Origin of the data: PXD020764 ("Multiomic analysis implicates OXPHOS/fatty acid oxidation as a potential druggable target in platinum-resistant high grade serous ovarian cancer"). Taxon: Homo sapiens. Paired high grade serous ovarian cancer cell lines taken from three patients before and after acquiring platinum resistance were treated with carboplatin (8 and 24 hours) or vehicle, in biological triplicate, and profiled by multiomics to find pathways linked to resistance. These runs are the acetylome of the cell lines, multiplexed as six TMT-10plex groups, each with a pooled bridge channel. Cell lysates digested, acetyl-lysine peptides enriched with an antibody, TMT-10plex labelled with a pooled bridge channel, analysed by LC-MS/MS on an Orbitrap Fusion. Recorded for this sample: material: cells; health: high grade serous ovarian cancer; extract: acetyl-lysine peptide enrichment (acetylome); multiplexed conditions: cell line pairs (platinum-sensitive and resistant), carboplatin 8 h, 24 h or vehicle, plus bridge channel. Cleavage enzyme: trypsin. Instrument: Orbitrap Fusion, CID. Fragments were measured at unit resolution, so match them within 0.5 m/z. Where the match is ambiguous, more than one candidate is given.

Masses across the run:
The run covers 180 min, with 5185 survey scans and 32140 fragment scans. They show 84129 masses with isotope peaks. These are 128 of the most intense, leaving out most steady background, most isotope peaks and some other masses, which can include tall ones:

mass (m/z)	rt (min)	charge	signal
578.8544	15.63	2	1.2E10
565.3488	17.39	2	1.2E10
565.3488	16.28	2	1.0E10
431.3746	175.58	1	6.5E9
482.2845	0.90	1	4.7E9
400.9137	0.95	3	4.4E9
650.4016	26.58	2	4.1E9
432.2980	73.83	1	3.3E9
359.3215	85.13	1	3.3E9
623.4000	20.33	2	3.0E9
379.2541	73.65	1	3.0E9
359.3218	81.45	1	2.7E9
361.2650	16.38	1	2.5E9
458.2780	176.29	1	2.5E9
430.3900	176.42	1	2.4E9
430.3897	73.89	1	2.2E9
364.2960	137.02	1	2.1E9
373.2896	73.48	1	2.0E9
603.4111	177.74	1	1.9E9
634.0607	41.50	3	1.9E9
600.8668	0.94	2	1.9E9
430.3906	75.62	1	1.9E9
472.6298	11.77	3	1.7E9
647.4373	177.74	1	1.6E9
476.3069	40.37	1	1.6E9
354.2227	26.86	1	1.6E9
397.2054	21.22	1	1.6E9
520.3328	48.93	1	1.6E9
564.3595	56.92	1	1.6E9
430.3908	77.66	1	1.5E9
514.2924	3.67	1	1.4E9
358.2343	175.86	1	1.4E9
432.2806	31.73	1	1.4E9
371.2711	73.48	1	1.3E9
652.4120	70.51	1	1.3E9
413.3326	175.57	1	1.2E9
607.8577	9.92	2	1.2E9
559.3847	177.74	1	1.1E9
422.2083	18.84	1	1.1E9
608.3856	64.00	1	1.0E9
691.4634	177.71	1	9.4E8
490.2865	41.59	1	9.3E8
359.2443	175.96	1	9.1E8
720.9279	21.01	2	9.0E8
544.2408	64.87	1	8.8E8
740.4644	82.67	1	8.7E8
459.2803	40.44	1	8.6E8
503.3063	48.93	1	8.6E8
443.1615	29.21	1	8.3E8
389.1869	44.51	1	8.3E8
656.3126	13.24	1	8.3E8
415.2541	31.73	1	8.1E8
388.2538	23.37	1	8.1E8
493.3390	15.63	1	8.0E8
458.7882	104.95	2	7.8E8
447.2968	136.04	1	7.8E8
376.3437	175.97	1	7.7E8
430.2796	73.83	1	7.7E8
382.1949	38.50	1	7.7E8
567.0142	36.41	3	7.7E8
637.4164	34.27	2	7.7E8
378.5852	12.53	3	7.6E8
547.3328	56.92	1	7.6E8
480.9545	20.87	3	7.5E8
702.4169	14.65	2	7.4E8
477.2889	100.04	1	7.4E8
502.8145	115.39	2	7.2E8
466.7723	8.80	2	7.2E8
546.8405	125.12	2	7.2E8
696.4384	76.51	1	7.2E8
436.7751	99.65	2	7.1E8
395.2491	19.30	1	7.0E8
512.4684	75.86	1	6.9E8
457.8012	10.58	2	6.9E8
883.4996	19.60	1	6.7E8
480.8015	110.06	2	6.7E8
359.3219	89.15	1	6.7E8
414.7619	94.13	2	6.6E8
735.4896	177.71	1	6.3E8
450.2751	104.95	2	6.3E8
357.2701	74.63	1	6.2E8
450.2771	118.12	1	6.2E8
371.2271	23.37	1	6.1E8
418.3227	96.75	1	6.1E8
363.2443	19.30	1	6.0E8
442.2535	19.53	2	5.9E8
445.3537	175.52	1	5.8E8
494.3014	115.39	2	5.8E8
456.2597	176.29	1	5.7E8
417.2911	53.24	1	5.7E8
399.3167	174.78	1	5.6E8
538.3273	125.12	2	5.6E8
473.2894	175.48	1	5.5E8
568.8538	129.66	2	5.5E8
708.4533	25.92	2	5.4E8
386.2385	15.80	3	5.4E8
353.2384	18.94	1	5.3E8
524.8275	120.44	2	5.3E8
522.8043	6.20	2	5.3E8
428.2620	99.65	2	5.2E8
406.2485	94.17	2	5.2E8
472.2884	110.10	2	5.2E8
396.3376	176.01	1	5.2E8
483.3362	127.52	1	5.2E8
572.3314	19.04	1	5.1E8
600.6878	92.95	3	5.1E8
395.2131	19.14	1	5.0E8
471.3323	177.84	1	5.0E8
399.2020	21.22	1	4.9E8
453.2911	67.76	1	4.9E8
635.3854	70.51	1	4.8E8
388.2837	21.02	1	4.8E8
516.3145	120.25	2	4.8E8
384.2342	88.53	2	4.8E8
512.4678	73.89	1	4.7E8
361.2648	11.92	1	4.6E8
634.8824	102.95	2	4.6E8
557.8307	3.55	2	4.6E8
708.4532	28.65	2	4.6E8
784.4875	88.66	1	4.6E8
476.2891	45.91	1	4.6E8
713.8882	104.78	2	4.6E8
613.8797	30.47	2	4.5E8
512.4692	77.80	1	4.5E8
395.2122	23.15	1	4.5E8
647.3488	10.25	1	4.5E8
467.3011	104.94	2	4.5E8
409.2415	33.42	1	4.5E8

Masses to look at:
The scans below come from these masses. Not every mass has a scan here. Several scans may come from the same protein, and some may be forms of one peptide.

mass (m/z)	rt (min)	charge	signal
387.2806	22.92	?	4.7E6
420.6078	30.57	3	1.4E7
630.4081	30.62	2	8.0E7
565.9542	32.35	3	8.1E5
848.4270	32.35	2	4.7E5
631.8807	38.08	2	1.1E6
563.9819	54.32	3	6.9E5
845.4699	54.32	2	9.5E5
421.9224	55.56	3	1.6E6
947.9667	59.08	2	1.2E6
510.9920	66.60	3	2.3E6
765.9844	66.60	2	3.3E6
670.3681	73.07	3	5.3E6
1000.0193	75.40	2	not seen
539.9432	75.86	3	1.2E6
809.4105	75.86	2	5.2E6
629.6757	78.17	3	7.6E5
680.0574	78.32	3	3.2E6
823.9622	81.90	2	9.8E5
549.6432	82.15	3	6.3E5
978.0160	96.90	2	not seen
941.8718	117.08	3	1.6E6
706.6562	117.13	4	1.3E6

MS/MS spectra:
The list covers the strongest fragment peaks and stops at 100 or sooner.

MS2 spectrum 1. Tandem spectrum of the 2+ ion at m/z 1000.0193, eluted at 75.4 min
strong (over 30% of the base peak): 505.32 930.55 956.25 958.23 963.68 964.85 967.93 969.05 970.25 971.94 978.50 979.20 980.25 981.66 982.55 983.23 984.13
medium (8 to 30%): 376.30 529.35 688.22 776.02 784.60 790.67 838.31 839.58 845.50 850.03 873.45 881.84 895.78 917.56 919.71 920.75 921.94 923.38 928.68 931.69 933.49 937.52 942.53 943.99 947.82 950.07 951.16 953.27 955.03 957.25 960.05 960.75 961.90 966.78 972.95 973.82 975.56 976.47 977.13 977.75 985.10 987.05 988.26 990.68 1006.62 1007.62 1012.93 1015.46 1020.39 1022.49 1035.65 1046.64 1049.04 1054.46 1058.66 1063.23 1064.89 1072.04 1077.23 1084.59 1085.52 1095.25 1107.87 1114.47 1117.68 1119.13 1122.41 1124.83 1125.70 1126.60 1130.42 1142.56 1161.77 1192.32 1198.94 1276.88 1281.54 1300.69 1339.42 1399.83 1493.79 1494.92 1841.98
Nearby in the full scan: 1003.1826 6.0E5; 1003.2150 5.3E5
Suggested sequence: (tmt)-EK(ac)ASWSSLSMDEK(tmt) with an M+1 precursor (prob. 60%)
Source protein: Cytochrome c oxidase subunit 4 isoform 1, mitochondrial (COX4I1, P13073), if the peptide is right
Interpreted peaks: 376.30 is y1; 505.32 is y2; 838.31 is y5; 529.35 is b2; 873.45 is b5; 1493.79 is b11; 933.49 is y6-H2O; 942.53 is b6-H2O; 1142.56 is b8-H2O; 845.50 is a5; 990.68 is prec-H2O^2+

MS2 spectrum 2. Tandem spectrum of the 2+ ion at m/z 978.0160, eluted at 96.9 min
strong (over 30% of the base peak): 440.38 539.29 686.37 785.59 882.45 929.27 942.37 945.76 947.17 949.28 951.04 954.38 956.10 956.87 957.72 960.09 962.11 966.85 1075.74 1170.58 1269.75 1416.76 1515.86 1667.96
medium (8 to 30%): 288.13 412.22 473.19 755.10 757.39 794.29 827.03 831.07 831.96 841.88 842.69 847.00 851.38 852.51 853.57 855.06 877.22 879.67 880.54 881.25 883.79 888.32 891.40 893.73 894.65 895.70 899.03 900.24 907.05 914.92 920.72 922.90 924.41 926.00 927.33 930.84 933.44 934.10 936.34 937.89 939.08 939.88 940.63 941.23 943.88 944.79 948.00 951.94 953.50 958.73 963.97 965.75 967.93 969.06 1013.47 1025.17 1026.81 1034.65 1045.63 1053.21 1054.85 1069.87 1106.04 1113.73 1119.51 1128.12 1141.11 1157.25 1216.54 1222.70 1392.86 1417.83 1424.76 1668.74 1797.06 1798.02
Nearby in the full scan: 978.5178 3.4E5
Suggested sequence: (tmt)-PIVFVGTGQTYC(cam)DLR (prob. 99%)
Source protein: Signal recognition particle receptor subunit alpha (SRPRA, P08240)
Interpreted peaks: 288.13 is y2; 1113.73 is y9; 1170.58 is y10; 1269.75 is y11; 1416.76 is y12; 1515.86 is y13; 440.38 is b2; 539.29 is b3; 686.37 is b4; 785.59 is b5; 842.69 is b6; 1392.86 is b11; 1667.96 is b13; 969.06 is prec-H2O^2+; 1417.83 is y12 13C

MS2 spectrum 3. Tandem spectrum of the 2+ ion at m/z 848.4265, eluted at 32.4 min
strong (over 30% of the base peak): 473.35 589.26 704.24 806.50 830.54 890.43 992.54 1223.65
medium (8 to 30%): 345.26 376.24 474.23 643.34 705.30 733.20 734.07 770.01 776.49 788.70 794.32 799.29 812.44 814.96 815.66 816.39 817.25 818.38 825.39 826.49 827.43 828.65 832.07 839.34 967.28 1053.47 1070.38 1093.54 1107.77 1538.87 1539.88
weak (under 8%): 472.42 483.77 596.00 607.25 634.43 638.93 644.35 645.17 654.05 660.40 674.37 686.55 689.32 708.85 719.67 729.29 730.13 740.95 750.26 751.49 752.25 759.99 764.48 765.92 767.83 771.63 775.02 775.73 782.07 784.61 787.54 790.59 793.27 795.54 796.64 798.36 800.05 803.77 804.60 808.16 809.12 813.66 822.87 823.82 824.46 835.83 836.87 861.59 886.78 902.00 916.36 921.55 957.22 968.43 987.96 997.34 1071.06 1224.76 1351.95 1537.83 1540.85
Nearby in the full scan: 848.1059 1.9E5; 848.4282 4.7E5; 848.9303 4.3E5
Suggested sequence: (tmt)-DEDDADYK(ac)PK(tmt) (prob. 99%)
Source protein: DNA topoisomerase 1 (TOP1, P11387)
Interpreted peaks: 376.24 is y1; 473.35 is y2; 643.34 is y3; 806.50 is y4; 921.55 is y5; 992.54 is y6; 1107.77 is y7; 345.26 is b1; 589.26 is b3; 704.24 is b4; 890.43 is b6; 1053.47 is b7; 1223.65 is b8; 839.34 is prec-H2O^2+; 644.35 is y3 13C; 705.30 is b4 13C; 1224.76 is b8 13C

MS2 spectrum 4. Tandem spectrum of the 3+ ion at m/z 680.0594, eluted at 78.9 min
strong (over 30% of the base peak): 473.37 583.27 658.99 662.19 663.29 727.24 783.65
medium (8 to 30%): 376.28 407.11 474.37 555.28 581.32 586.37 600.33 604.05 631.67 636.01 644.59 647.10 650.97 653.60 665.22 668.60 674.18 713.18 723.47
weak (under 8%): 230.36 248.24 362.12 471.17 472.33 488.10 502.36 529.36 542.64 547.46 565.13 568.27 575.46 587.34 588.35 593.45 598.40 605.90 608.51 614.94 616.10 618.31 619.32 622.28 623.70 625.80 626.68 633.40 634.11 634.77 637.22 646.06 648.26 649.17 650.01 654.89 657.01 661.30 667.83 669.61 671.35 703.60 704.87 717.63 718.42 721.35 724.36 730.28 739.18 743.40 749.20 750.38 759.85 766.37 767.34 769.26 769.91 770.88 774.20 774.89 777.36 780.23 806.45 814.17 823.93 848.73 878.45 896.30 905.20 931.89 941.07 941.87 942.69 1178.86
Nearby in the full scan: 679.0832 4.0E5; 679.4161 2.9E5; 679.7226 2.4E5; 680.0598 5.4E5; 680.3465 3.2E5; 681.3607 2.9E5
Suggested sequence: (tmt)-YSIAITWGGHHIPK(tmt) (prob. 99%)
Source protein: Filamin-B (FLNB, O75369)
Interpreted peaks: 376.28 is y1; 473.37 is y2; 586.37 is y3; 631.67 is y9^2+; 593.45 is b3; 777.36 is b5; 878.45 is b6; 727.24 is b11^2+; 783.65 is b12^2+; 555.28 is b13^3+; 723.47 is y4 or y11^2+; 674.18 is prec-H2O^3+; 474.37 is y2 13C; 587.34 is y3 13C

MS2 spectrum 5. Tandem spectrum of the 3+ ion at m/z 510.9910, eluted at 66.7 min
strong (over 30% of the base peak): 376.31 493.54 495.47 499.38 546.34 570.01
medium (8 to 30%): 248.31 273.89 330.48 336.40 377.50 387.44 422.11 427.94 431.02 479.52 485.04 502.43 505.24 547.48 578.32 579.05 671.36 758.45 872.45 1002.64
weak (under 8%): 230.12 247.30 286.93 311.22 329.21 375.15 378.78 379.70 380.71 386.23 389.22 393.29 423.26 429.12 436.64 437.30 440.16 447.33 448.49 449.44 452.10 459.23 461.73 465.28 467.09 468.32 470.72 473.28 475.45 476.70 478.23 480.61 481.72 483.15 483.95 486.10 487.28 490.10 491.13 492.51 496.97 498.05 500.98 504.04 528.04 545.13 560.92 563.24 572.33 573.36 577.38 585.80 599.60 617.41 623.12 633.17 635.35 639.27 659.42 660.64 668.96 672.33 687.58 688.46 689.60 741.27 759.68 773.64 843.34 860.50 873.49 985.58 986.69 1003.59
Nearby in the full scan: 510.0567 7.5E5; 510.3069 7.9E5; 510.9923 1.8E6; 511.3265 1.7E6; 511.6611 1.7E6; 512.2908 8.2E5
Suggested sequence: (tmt)-TQLVSNLK(ac)K(tmt) (prob. 98%)
Source protein: Aspartate aminotransferase, mitochondrial (GOT2, P00505)
Interpreted peaks: 376.31 is y1; 546.34 is y2; 273.89 is y2^2+; 659.42 is y3; 330.48 is y3^2+; 387.44 is y4^2+; 860.50 is y5; 431.02 is y5^2+; 459.23 is b2; 572.33 is b3; 671.36 is b4; 336.40 is b4^2+; 758.45 is b5; 872.45 is b6; 985.58 is b7; 493.54 is b7^2+; 578.32 is b8^2+; 427.94 is b6-H2O^2+; 505.24 is prec-H2O^3+; 377.50 is y1 13C; 547.48 is y2 13C; 573.36 is b3 13C; 672.33 is b4 13C; 873.49 is b6 13C; 986.69 is b7 13C

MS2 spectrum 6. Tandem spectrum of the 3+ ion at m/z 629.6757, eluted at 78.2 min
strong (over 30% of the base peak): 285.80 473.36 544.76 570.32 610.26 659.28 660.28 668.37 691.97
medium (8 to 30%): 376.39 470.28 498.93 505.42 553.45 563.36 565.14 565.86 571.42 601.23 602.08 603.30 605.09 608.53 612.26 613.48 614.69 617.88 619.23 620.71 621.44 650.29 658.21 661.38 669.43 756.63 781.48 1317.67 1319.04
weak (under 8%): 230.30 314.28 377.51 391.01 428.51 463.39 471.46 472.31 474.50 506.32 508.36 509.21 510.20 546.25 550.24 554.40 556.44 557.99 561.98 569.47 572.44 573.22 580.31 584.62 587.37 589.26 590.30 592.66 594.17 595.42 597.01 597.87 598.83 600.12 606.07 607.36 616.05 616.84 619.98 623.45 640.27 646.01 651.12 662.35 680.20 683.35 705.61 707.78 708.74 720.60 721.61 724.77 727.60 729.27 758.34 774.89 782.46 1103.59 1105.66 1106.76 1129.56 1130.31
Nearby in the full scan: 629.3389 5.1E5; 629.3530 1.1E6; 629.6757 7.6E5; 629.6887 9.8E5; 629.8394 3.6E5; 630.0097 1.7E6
Suggested sequence: (tmt)-MDLAPSK(ac)DMGPPK(tmt) (prob. 99%)
Source protein: Microtubule-associated protein 4 (MAP4, P27816)
Interpreted peaks: 376.39 is y1; 473.36 is y2; 570.32 is y3; 285.80 is y3^2+; 758.34 is y5; 614.69 is y9^2+; 589.26 is b3; 660.28 is b4; 1129.56 is b8; 565.14 is b8^2+; 1317.67 is b10; 659.28 is b10^2+; 756.63 is b12^2+; 553.45 is y3-NH3; 498.93 is b7-H2O^2+; 650.29 is y10^2+ or b10-H2O^2+; 377.51 is y1 13C; 474.50 is y2 13C; 554.40 is y3-NH3 13C; 571.42 is y3 13C; 661.38 is b4 13C

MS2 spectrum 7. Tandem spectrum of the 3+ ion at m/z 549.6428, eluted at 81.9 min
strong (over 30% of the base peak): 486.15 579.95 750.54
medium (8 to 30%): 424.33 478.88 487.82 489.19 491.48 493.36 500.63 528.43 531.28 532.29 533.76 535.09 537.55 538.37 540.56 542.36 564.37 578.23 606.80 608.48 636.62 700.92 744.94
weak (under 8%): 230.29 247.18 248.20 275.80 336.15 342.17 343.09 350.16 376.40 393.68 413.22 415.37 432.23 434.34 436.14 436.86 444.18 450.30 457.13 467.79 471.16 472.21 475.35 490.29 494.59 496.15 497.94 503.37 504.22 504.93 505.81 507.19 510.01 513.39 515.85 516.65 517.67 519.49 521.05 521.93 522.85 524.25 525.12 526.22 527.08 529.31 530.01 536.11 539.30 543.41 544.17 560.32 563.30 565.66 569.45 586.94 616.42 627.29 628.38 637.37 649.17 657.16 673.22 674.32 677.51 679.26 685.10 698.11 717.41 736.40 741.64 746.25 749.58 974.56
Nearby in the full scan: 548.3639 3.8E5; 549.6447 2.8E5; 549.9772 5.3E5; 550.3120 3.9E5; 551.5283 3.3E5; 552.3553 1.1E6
Suggested sequence: (tmt)-SSLVTSK(ac)LAGGQVE (prob. 99%)
Source protein: Alpha-endosulfine (ENSA, O43768)
Interpreted peaks: 247.18 is y2; 432.23 is y4; 489.19 is y5; 560.32 is y6; 616.42 is b4; 717.41 is b5; 974.56 is b7; 487.82 is b7^2+; 579.95 is b9^2+; 608.48 is b10^2+; 700.92 is b12^2+; 750.54 is b13^2+; 542.36 is y6-H2O; 478.88 is b7-H2O^2+; 490.29 is y5 13C

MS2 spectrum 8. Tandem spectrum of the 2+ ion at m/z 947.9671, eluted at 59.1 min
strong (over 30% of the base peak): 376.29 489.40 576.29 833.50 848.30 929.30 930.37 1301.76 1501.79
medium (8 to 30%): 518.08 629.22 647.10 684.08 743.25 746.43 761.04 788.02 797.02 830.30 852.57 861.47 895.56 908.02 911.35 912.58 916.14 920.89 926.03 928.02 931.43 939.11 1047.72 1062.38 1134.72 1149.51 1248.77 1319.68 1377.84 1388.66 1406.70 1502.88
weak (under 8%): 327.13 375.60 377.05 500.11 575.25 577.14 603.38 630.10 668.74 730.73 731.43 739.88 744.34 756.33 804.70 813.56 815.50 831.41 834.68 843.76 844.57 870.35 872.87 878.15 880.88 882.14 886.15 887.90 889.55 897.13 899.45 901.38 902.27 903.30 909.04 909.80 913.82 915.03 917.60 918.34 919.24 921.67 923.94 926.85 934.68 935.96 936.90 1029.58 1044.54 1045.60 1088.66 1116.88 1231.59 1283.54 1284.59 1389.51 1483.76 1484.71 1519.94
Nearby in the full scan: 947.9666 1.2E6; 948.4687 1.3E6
Suggested sequence: (ac)-MENTENSVDSK(ac)SIK(tmt) (prob. 99%)
Source protein: Caspase-3 (CASP3, P42574)
Interpreted peaks: 376.29 is y1; 489.40 is y2; 576.29 is y3; 746.43 is y4; 833.50 is y5; 1047.72 is y7; 1134.72 is y8; 1248.77 is y9; 1377.84 is y10; 797.02 is y12^2+; 861.47 is y13^2+; 518.08 is b4; 647.10 is b5; 848.30 is b7; 1062.38 is b9; 1149.51 is b10; 1319.68 is b11; 1406.70 is b12; 815.50 is y5-H2O; 1029.58 is y7-H2O; 788.02 is y12-H2O^2+; 852.57 is y13-H2O^2+; 500.11 is b4-H2O; 629.22 is b5-H2O; 743.25 is b6-H2O; 830.30 is b7-H2O; 929.30 is b8-H2O; 1044.54 is b9-H2O; 1388.66 is b12-H2O; 1501.79 is b13-H2O; 939.11 is prec-H2O^2+; 577.14 is y3 13C; 834.68 is y5 13C; 930.37 is b8-H2O 13C; 1502.88 is b13-H2O 13C

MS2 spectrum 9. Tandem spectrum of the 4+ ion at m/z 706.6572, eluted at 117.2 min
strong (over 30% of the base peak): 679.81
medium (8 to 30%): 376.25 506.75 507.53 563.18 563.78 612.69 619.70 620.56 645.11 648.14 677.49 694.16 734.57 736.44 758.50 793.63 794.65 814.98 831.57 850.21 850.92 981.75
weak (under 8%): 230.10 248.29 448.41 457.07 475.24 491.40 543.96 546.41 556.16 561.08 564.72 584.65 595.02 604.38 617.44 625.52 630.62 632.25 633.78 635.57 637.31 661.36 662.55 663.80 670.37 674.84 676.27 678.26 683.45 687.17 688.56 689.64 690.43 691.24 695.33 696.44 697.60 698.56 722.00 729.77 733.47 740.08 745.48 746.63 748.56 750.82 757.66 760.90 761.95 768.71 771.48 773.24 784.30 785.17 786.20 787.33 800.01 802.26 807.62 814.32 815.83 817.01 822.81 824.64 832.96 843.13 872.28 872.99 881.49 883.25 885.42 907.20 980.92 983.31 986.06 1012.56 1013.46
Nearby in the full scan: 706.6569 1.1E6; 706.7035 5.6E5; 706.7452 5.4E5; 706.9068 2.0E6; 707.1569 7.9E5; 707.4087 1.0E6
Suggested sequence: (tmt)-LVGQGASAVLLDLPNSGGEAQAK(ac)K(tmt) (prob. 99%)
Source protein: 3-hydroxyacyl-CoA dehydrogenase type-2 (HSD17B10, Q99714)
Interpreted peaks: 376.25 is y1; 546.41 is y2; 617.44 is y3; 745.48 is y4; 679.81 is y11^2+; 793.63 is y13^2+; 850.21 is y14^2+; 1012.56 is b9; 677.49 is b12^2+

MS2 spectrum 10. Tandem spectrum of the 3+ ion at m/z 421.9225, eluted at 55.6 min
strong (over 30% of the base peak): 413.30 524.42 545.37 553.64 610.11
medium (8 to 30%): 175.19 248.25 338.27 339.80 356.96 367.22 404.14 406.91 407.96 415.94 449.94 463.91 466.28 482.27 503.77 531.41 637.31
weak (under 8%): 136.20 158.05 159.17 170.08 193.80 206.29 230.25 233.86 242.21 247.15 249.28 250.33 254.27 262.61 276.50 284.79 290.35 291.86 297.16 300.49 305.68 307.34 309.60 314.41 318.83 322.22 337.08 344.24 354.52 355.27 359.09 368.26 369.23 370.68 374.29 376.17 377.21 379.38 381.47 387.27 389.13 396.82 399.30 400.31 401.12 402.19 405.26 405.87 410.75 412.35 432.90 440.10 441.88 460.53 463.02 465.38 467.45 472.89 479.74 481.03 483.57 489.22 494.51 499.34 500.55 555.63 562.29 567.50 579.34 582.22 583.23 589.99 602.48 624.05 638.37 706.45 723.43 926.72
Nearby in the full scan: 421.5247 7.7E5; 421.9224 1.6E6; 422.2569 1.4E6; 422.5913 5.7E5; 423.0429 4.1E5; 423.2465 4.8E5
Suggested sequence: (tmt)-RLQIWYR (prob. 99%)
Source protein: NADH dehydrogenase [ubiquinone] iron-sulfur protein 7, mitochondrial (NDUFS7, O75251)
Interpreted peaks: 175.19 is y1; 338.27 is y2; 524.42 is y3; 637.31 is y4; 499.34 is b2; 926.72 is b5; 463.91 is b5^2+; 545.37 is b6^2+; 482.27 is b2-NH3; 415.94 is prec-H2O^3+; 159.17 is W immonium; 638.37 is y4 13C

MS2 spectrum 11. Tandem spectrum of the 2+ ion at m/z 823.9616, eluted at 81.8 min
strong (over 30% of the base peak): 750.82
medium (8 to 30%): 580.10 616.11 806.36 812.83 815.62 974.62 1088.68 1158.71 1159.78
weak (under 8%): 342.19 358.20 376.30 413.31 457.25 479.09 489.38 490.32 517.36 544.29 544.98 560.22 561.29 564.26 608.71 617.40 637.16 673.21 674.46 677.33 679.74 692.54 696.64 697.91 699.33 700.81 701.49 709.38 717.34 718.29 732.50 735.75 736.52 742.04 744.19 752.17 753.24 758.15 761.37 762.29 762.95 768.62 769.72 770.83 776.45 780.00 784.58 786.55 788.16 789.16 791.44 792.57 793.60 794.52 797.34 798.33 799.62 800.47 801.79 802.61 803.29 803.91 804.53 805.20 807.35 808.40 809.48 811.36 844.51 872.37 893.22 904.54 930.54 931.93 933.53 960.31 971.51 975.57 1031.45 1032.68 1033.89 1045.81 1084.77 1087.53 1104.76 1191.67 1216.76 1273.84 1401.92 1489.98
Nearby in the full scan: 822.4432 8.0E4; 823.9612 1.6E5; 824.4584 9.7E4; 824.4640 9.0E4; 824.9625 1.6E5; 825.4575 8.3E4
The same neutral mass as scan 7, at another charge and at about the same time. The peaks in common include scan 7's b4, b5, b7, b9^2+, b13^2+ and y6.
Suggested sequence: (tmt)-SSLVTSK(ac)LAGGQVE (prob. 99%)
Source protein: Alpha-endosulfine (ENSA, O43768)
Interpreted peaks: 560.22 is y6; 930.54 is y9; 1031.45 is y10; 517.36 is b3; 616.11 is b4; 717.34 is b5; 974.62 is b7; 1087.53 is b8; 1158.71 is b9; 580.10 is b9^2+; 750.82 is b13^2+; 358.20 is y3-NH3; 699.33 is b5-H2O; 786.55 is b6-H2O; 376.30 is a2; 776.45 is a6; 975.57 is b7 13C

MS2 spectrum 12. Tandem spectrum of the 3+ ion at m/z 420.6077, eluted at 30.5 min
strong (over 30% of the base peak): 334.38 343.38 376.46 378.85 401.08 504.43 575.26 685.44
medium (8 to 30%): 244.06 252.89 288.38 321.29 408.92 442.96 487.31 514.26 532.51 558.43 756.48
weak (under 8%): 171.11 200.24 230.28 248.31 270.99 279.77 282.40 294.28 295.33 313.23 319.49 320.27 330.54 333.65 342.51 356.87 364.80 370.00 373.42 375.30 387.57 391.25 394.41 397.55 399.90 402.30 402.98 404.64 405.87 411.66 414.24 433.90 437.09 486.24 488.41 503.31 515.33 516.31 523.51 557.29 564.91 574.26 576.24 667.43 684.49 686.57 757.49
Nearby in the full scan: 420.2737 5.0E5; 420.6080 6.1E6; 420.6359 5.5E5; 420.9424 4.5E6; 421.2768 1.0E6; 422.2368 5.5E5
Suggested sequence: (tmt)-AITK(ac)AQK(tmt) (prob. 95%)
Source protein: Histone H2B type 1-B (H2BC3, P33778)
Interpreted peaks: 376.46 is y1; 504.43 is y2; 252.89 is y2^2+; 575.26 is y3; 288.38 is y3^2+; 373.42 is y4^2+; 414.24 is b2; 685.44 is b4; 343.38 is b4^2+; 756.48 is b5; 378.85 is b5^2+; 442.96 is b6^2+; 558.43 is y3-NH3; 334.38 is b4-H2O^2+; 487.31 is a3 or y2-NH3; 576.24 is y3 13C; 686.57 is b4 13C; 757.49 is b5 13C

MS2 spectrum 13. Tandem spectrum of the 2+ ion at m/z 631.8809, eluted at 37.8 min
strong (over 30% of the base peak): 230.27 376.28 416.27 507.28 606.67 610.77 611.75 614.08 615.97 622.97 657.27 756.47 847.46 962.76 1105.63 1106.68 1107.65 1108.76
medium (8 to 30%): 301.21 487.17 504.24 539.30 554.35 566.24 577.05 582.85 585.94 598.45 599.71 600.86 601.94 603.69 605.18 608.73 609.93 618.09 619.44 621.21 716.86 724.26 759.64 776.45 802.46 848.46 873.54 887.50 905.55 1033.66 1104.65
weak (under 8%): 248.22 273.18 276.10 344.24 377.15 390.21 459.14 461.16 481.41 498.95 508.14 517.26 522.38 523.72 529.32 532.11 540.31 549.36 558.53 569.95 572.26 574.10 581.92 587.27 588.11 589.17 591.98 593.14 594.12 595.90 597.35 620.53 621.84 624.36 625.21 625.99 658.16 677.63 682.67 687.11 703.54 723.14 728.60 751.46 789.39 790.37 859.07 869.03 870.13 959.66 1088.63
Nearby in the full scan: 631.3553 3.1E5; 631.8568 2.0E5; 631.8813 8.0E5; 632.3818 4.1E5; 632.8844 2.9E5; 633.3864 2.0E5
Suggested sequence: (tmt)-ADAK(ac)VMK(tmt) (prob. 99%)
Source protein: DNA topoisomerase 1 (TOP1, P11387)
Interpreted peaks: 376.28 is y1; 507.28 is y2; 776.45 is y4; 847.46 is y5; 962.76 is y6; 301.21 is b1; 416.27 is b2; 487.17 is b3; 657.27 is b4; 756.47 is b5; 887.50 is b6; 273.18 is a1; 622.97 is prec-H2O^2+; 377.15 is y1 13C; 508.14 is y2 13C; 658.16 is b4 13C; 848.46 is y5 13C

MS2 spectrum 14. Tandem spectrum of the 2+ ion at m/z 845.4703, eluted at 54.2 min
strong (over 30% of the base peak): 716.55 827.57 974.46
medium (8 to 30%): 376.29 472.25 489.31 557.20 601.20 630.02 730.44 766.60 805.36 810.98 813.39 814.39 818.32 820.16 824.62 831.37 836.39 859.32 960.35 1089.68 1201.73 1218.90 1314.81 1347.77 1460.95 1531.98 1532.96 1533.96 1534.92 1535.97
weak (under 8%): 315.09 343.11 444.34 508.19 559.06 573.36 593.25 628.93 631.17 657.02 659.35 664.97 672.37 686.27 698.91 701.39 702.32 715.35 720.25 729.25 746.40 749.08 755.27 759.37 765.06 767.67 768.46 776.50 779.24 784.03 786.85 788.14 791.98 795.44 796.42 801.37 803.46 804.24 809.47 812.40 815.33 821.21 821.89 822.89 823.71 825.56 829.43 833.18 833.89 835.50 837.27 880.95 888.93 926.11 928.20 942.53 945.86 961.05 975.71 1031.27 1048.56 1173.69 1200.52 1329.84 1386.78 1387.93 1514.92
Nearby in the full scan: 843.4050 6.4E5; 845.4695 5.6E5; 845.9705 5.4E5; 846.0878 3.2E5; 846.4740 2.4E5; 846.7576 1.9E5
Suggested sequence: (tmt)-LEEEEDGK(ac)LK(tmt) (prob. 99%)
Source protein: DNA topoisomerase 1 (TOP1, P11387)
Interpreted peaks: 376.29 is y1; 489.31 is y2; 659.35 is y3; 716.55 is y4; 960.35 is y6; 1089.68 is y7; 1218.90 is y8; 1347.77 is y9; 472.25 is b2; 730.44 is b4; 859.32 is b5; 974.46 is b6; 1201.73 is b8; 1314.81 is b9; 942.53 is y6-H2O; 444.34 is a2; 573.36 is a3; 702.32 is a4; 831.37 is y5 or a5; 836.39 is prec-H2O^2+

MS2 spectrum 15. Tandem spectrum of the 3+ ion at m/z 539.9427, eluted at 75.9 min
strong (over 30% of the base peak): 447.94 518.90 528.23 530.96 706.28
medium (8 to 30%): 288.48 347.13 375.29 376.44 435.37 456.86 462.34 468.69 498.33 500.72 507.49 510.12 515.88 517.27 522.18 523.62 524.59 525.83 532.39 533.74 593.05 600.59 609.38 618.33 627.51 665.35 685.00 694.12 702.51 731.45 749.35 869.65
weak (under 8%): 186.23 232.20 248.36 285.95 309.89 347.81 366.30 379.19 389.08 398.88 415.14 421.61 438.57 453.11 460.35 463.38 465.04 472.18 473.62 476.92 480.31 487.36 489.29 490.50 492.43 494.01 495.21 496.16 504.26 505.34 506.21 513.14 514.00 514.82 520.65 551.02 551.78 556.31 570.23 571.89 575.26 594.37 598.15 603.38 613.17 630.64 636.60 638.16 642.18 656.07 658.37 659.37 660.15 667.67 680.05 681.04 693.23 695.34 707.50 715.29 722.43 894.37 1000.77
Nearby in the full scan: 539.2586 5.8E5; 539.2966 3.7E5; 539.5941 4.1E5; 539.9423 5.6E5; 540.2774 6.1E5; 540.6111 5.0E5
Suggested sequence: (tmt)-EFSIYMTK(ac)DGR (prob. 99%)
Source protein: Aspartate aminotransferase, mitochondrial (GOT2, P00505)
Interpreted peaks: 232.20 is y2; 347.13 is y3; 517.27 is y4; 618.33 is y5; 749.35 is y6; 375.29 is y6^2+; 456.86 is y7^2+; 506.21 is b2; 706.28 is b4; 435.37 is b5^2+; 500.72 is b6^2+; 694.12 is b9^2+; 447.94 is y7-H2O^2+; 575.26 is b3-H2O; 627.51 is b8-H2O^2+; 685.00 is b9-H2O^2+

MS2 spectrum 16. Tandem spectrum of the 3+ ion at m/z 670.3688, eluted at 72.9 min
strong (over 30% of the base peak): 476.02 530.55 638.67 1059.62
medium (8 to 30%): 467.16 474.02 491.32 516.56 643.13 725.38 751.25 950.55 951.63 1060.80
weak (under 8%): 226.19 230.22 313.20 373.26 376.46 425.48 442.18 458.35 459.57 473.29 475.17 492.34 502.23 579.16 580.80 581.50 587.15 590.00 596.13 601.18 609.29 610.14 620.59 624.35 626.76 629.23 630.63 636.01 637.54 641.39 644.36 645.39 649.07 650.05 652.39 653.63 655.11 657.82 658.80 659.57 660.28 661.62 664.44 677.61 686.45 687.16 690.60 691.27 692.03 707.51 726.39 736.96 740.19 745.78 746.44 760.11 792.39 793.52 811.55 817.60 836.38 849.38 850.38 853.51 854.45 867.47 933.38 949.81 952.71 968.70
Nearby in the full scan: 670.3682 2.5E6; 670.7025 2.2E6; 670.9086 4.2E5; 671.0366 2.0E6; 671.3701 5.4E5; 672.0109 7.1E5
Suggested sequence: (tmt)-HYVYGPLPQSFDK(tmt) (prob. 99%)
Source protein: Cytochrome c oxidase subunit 4 isoform 1, mitochondrial (COX4I1, P13073)
Interpreted peaks: 376.46 is y1; 491.32 is y2; 638.67 is y3; 725.38 is y4; 853.51 is y5; 950.55 is y6; 476.02 is y6^2+; 580.80 is y8^2+; 609.29 is y9^2+; 629.23 is b3; 792.39 is b4; 849.38 is b5; 425.48 is b5^2+; 474.02 is b6^2+; 1059.62 is b7; 530.55 is b7^2+; 643.13 is b9^2+; 686.45 is b10^2+; 760.11 is b11^2+; 817.60 is b12^2+; 467.16 is y6-H2O^2+ or y6-NH3^2+; 492.34 is y2 13C; 726.39 is y4 13C; 793.52 is b4 13C; 850.38 is b5 13C; 854.45 is y5 13C; 951.63 is y6 13C; 1060.80 is b7 13C

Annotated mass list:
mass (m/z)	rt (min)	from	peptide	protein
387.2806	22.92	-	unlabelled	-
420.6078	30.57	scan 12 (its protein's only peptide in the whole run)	(tmt)-AITK(ac)AQK(tmt)	H2BC3 (rests on one peptide)
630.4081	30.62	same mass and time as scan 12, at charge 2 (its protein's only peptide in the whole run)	(tmt)-AITK(ac)AQK(tmt)	H2BC3 (rests on one peptide)
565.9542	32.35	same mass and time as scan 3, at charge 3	(tmt)-DEDDADYK(ac)PK(tmt)	TOP1
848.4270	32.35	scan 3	(tmt)-DEDDADYK(ac)PK(tmt)	TOP1
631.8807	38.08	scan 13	(tmt)-ADAK(ac)VMK(tmt)	TOP1
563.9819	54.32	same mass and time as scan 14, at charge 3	(tmt)-LEEEEDGK(ac)LK(tmt)	TOP1
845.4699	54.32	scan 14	(tmt)-LEEEEDGK(ac)LK(tmt)	TOP1
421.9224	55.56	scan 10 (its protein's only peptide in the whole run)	(tmt)-RLQIWYR	NDUFS7 (rests on one peptide)
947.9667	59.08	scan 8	(ac)-MENTENSVDSK(ac)SIK(tmt)	CASP3
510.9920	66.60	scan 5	(tmt)-TQLVSNLK(ac)K(tmt)	GOT2
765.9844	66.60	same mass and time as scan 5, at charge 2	(tmt)-TQLVSNLK(ac)K(tmt)	GOT2
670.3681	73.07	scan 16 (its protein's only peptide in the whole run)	(tmt)-HYVYGPLPQSFDK(tmt)	COX4I1 (rests on one peptide)
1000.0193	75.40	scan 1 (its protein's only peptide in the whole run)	(tmt)-EK(ac)ASWSSLSMDEK(tmt) with an M+1 precursor (uncertain)	COX4I1, if the peptide is right (rests on one peptide)
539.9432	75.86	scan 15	(tmt)-EFSIYMTK(ac)DGR	GOT2
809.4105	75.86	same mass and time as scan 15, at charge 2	(tmt)-EFSIYMTK(ac)DGR	GOT2
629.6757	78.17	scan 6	(tmt)-MDLAPSK(ac)DMGPPK(tmt)	MAP4
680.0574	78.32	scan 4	(tmt)-YSIAITWGGHHIPK(tmt)	FLNB
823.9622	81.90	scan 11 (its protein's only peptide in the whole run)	(tmt)-SSLVTSK(ac)LAGGQVE	ENSA (rests on one peptide)
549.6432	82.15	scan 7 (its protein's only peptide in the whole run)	(tmt)-SSLVTSK(ac)LAGGQVE	ENSA (rests on one peptide)
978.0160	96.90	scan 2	(tmt)-PIVFVGTGQTYC(cam)DLR	SRPRA
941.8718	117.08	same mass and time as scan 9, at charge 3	(tmt)-LVGQGASAVLLDLPNSGGEAQAK(ac)K(tmt)	HSD17B10
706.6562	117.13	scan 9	(tmt)-LVGQGASAVLLDLPNSGGEAQAK(ac)K(tmt)	HSD17B10

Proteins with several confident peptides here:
- Scans 3, 13 and 14: 3 peptides of DNA topoisomerase 1 (TOP1, P11387). These scans cover residues 141-150, 165-174 and 670-676 of its 765 residues.
- Scans 5 and 15: 2 peptides of Aspartate aminotransferase, mitochondrial (GOT2, P00505). These scans cover residues 356-364 and 397-407 of its 430 residues.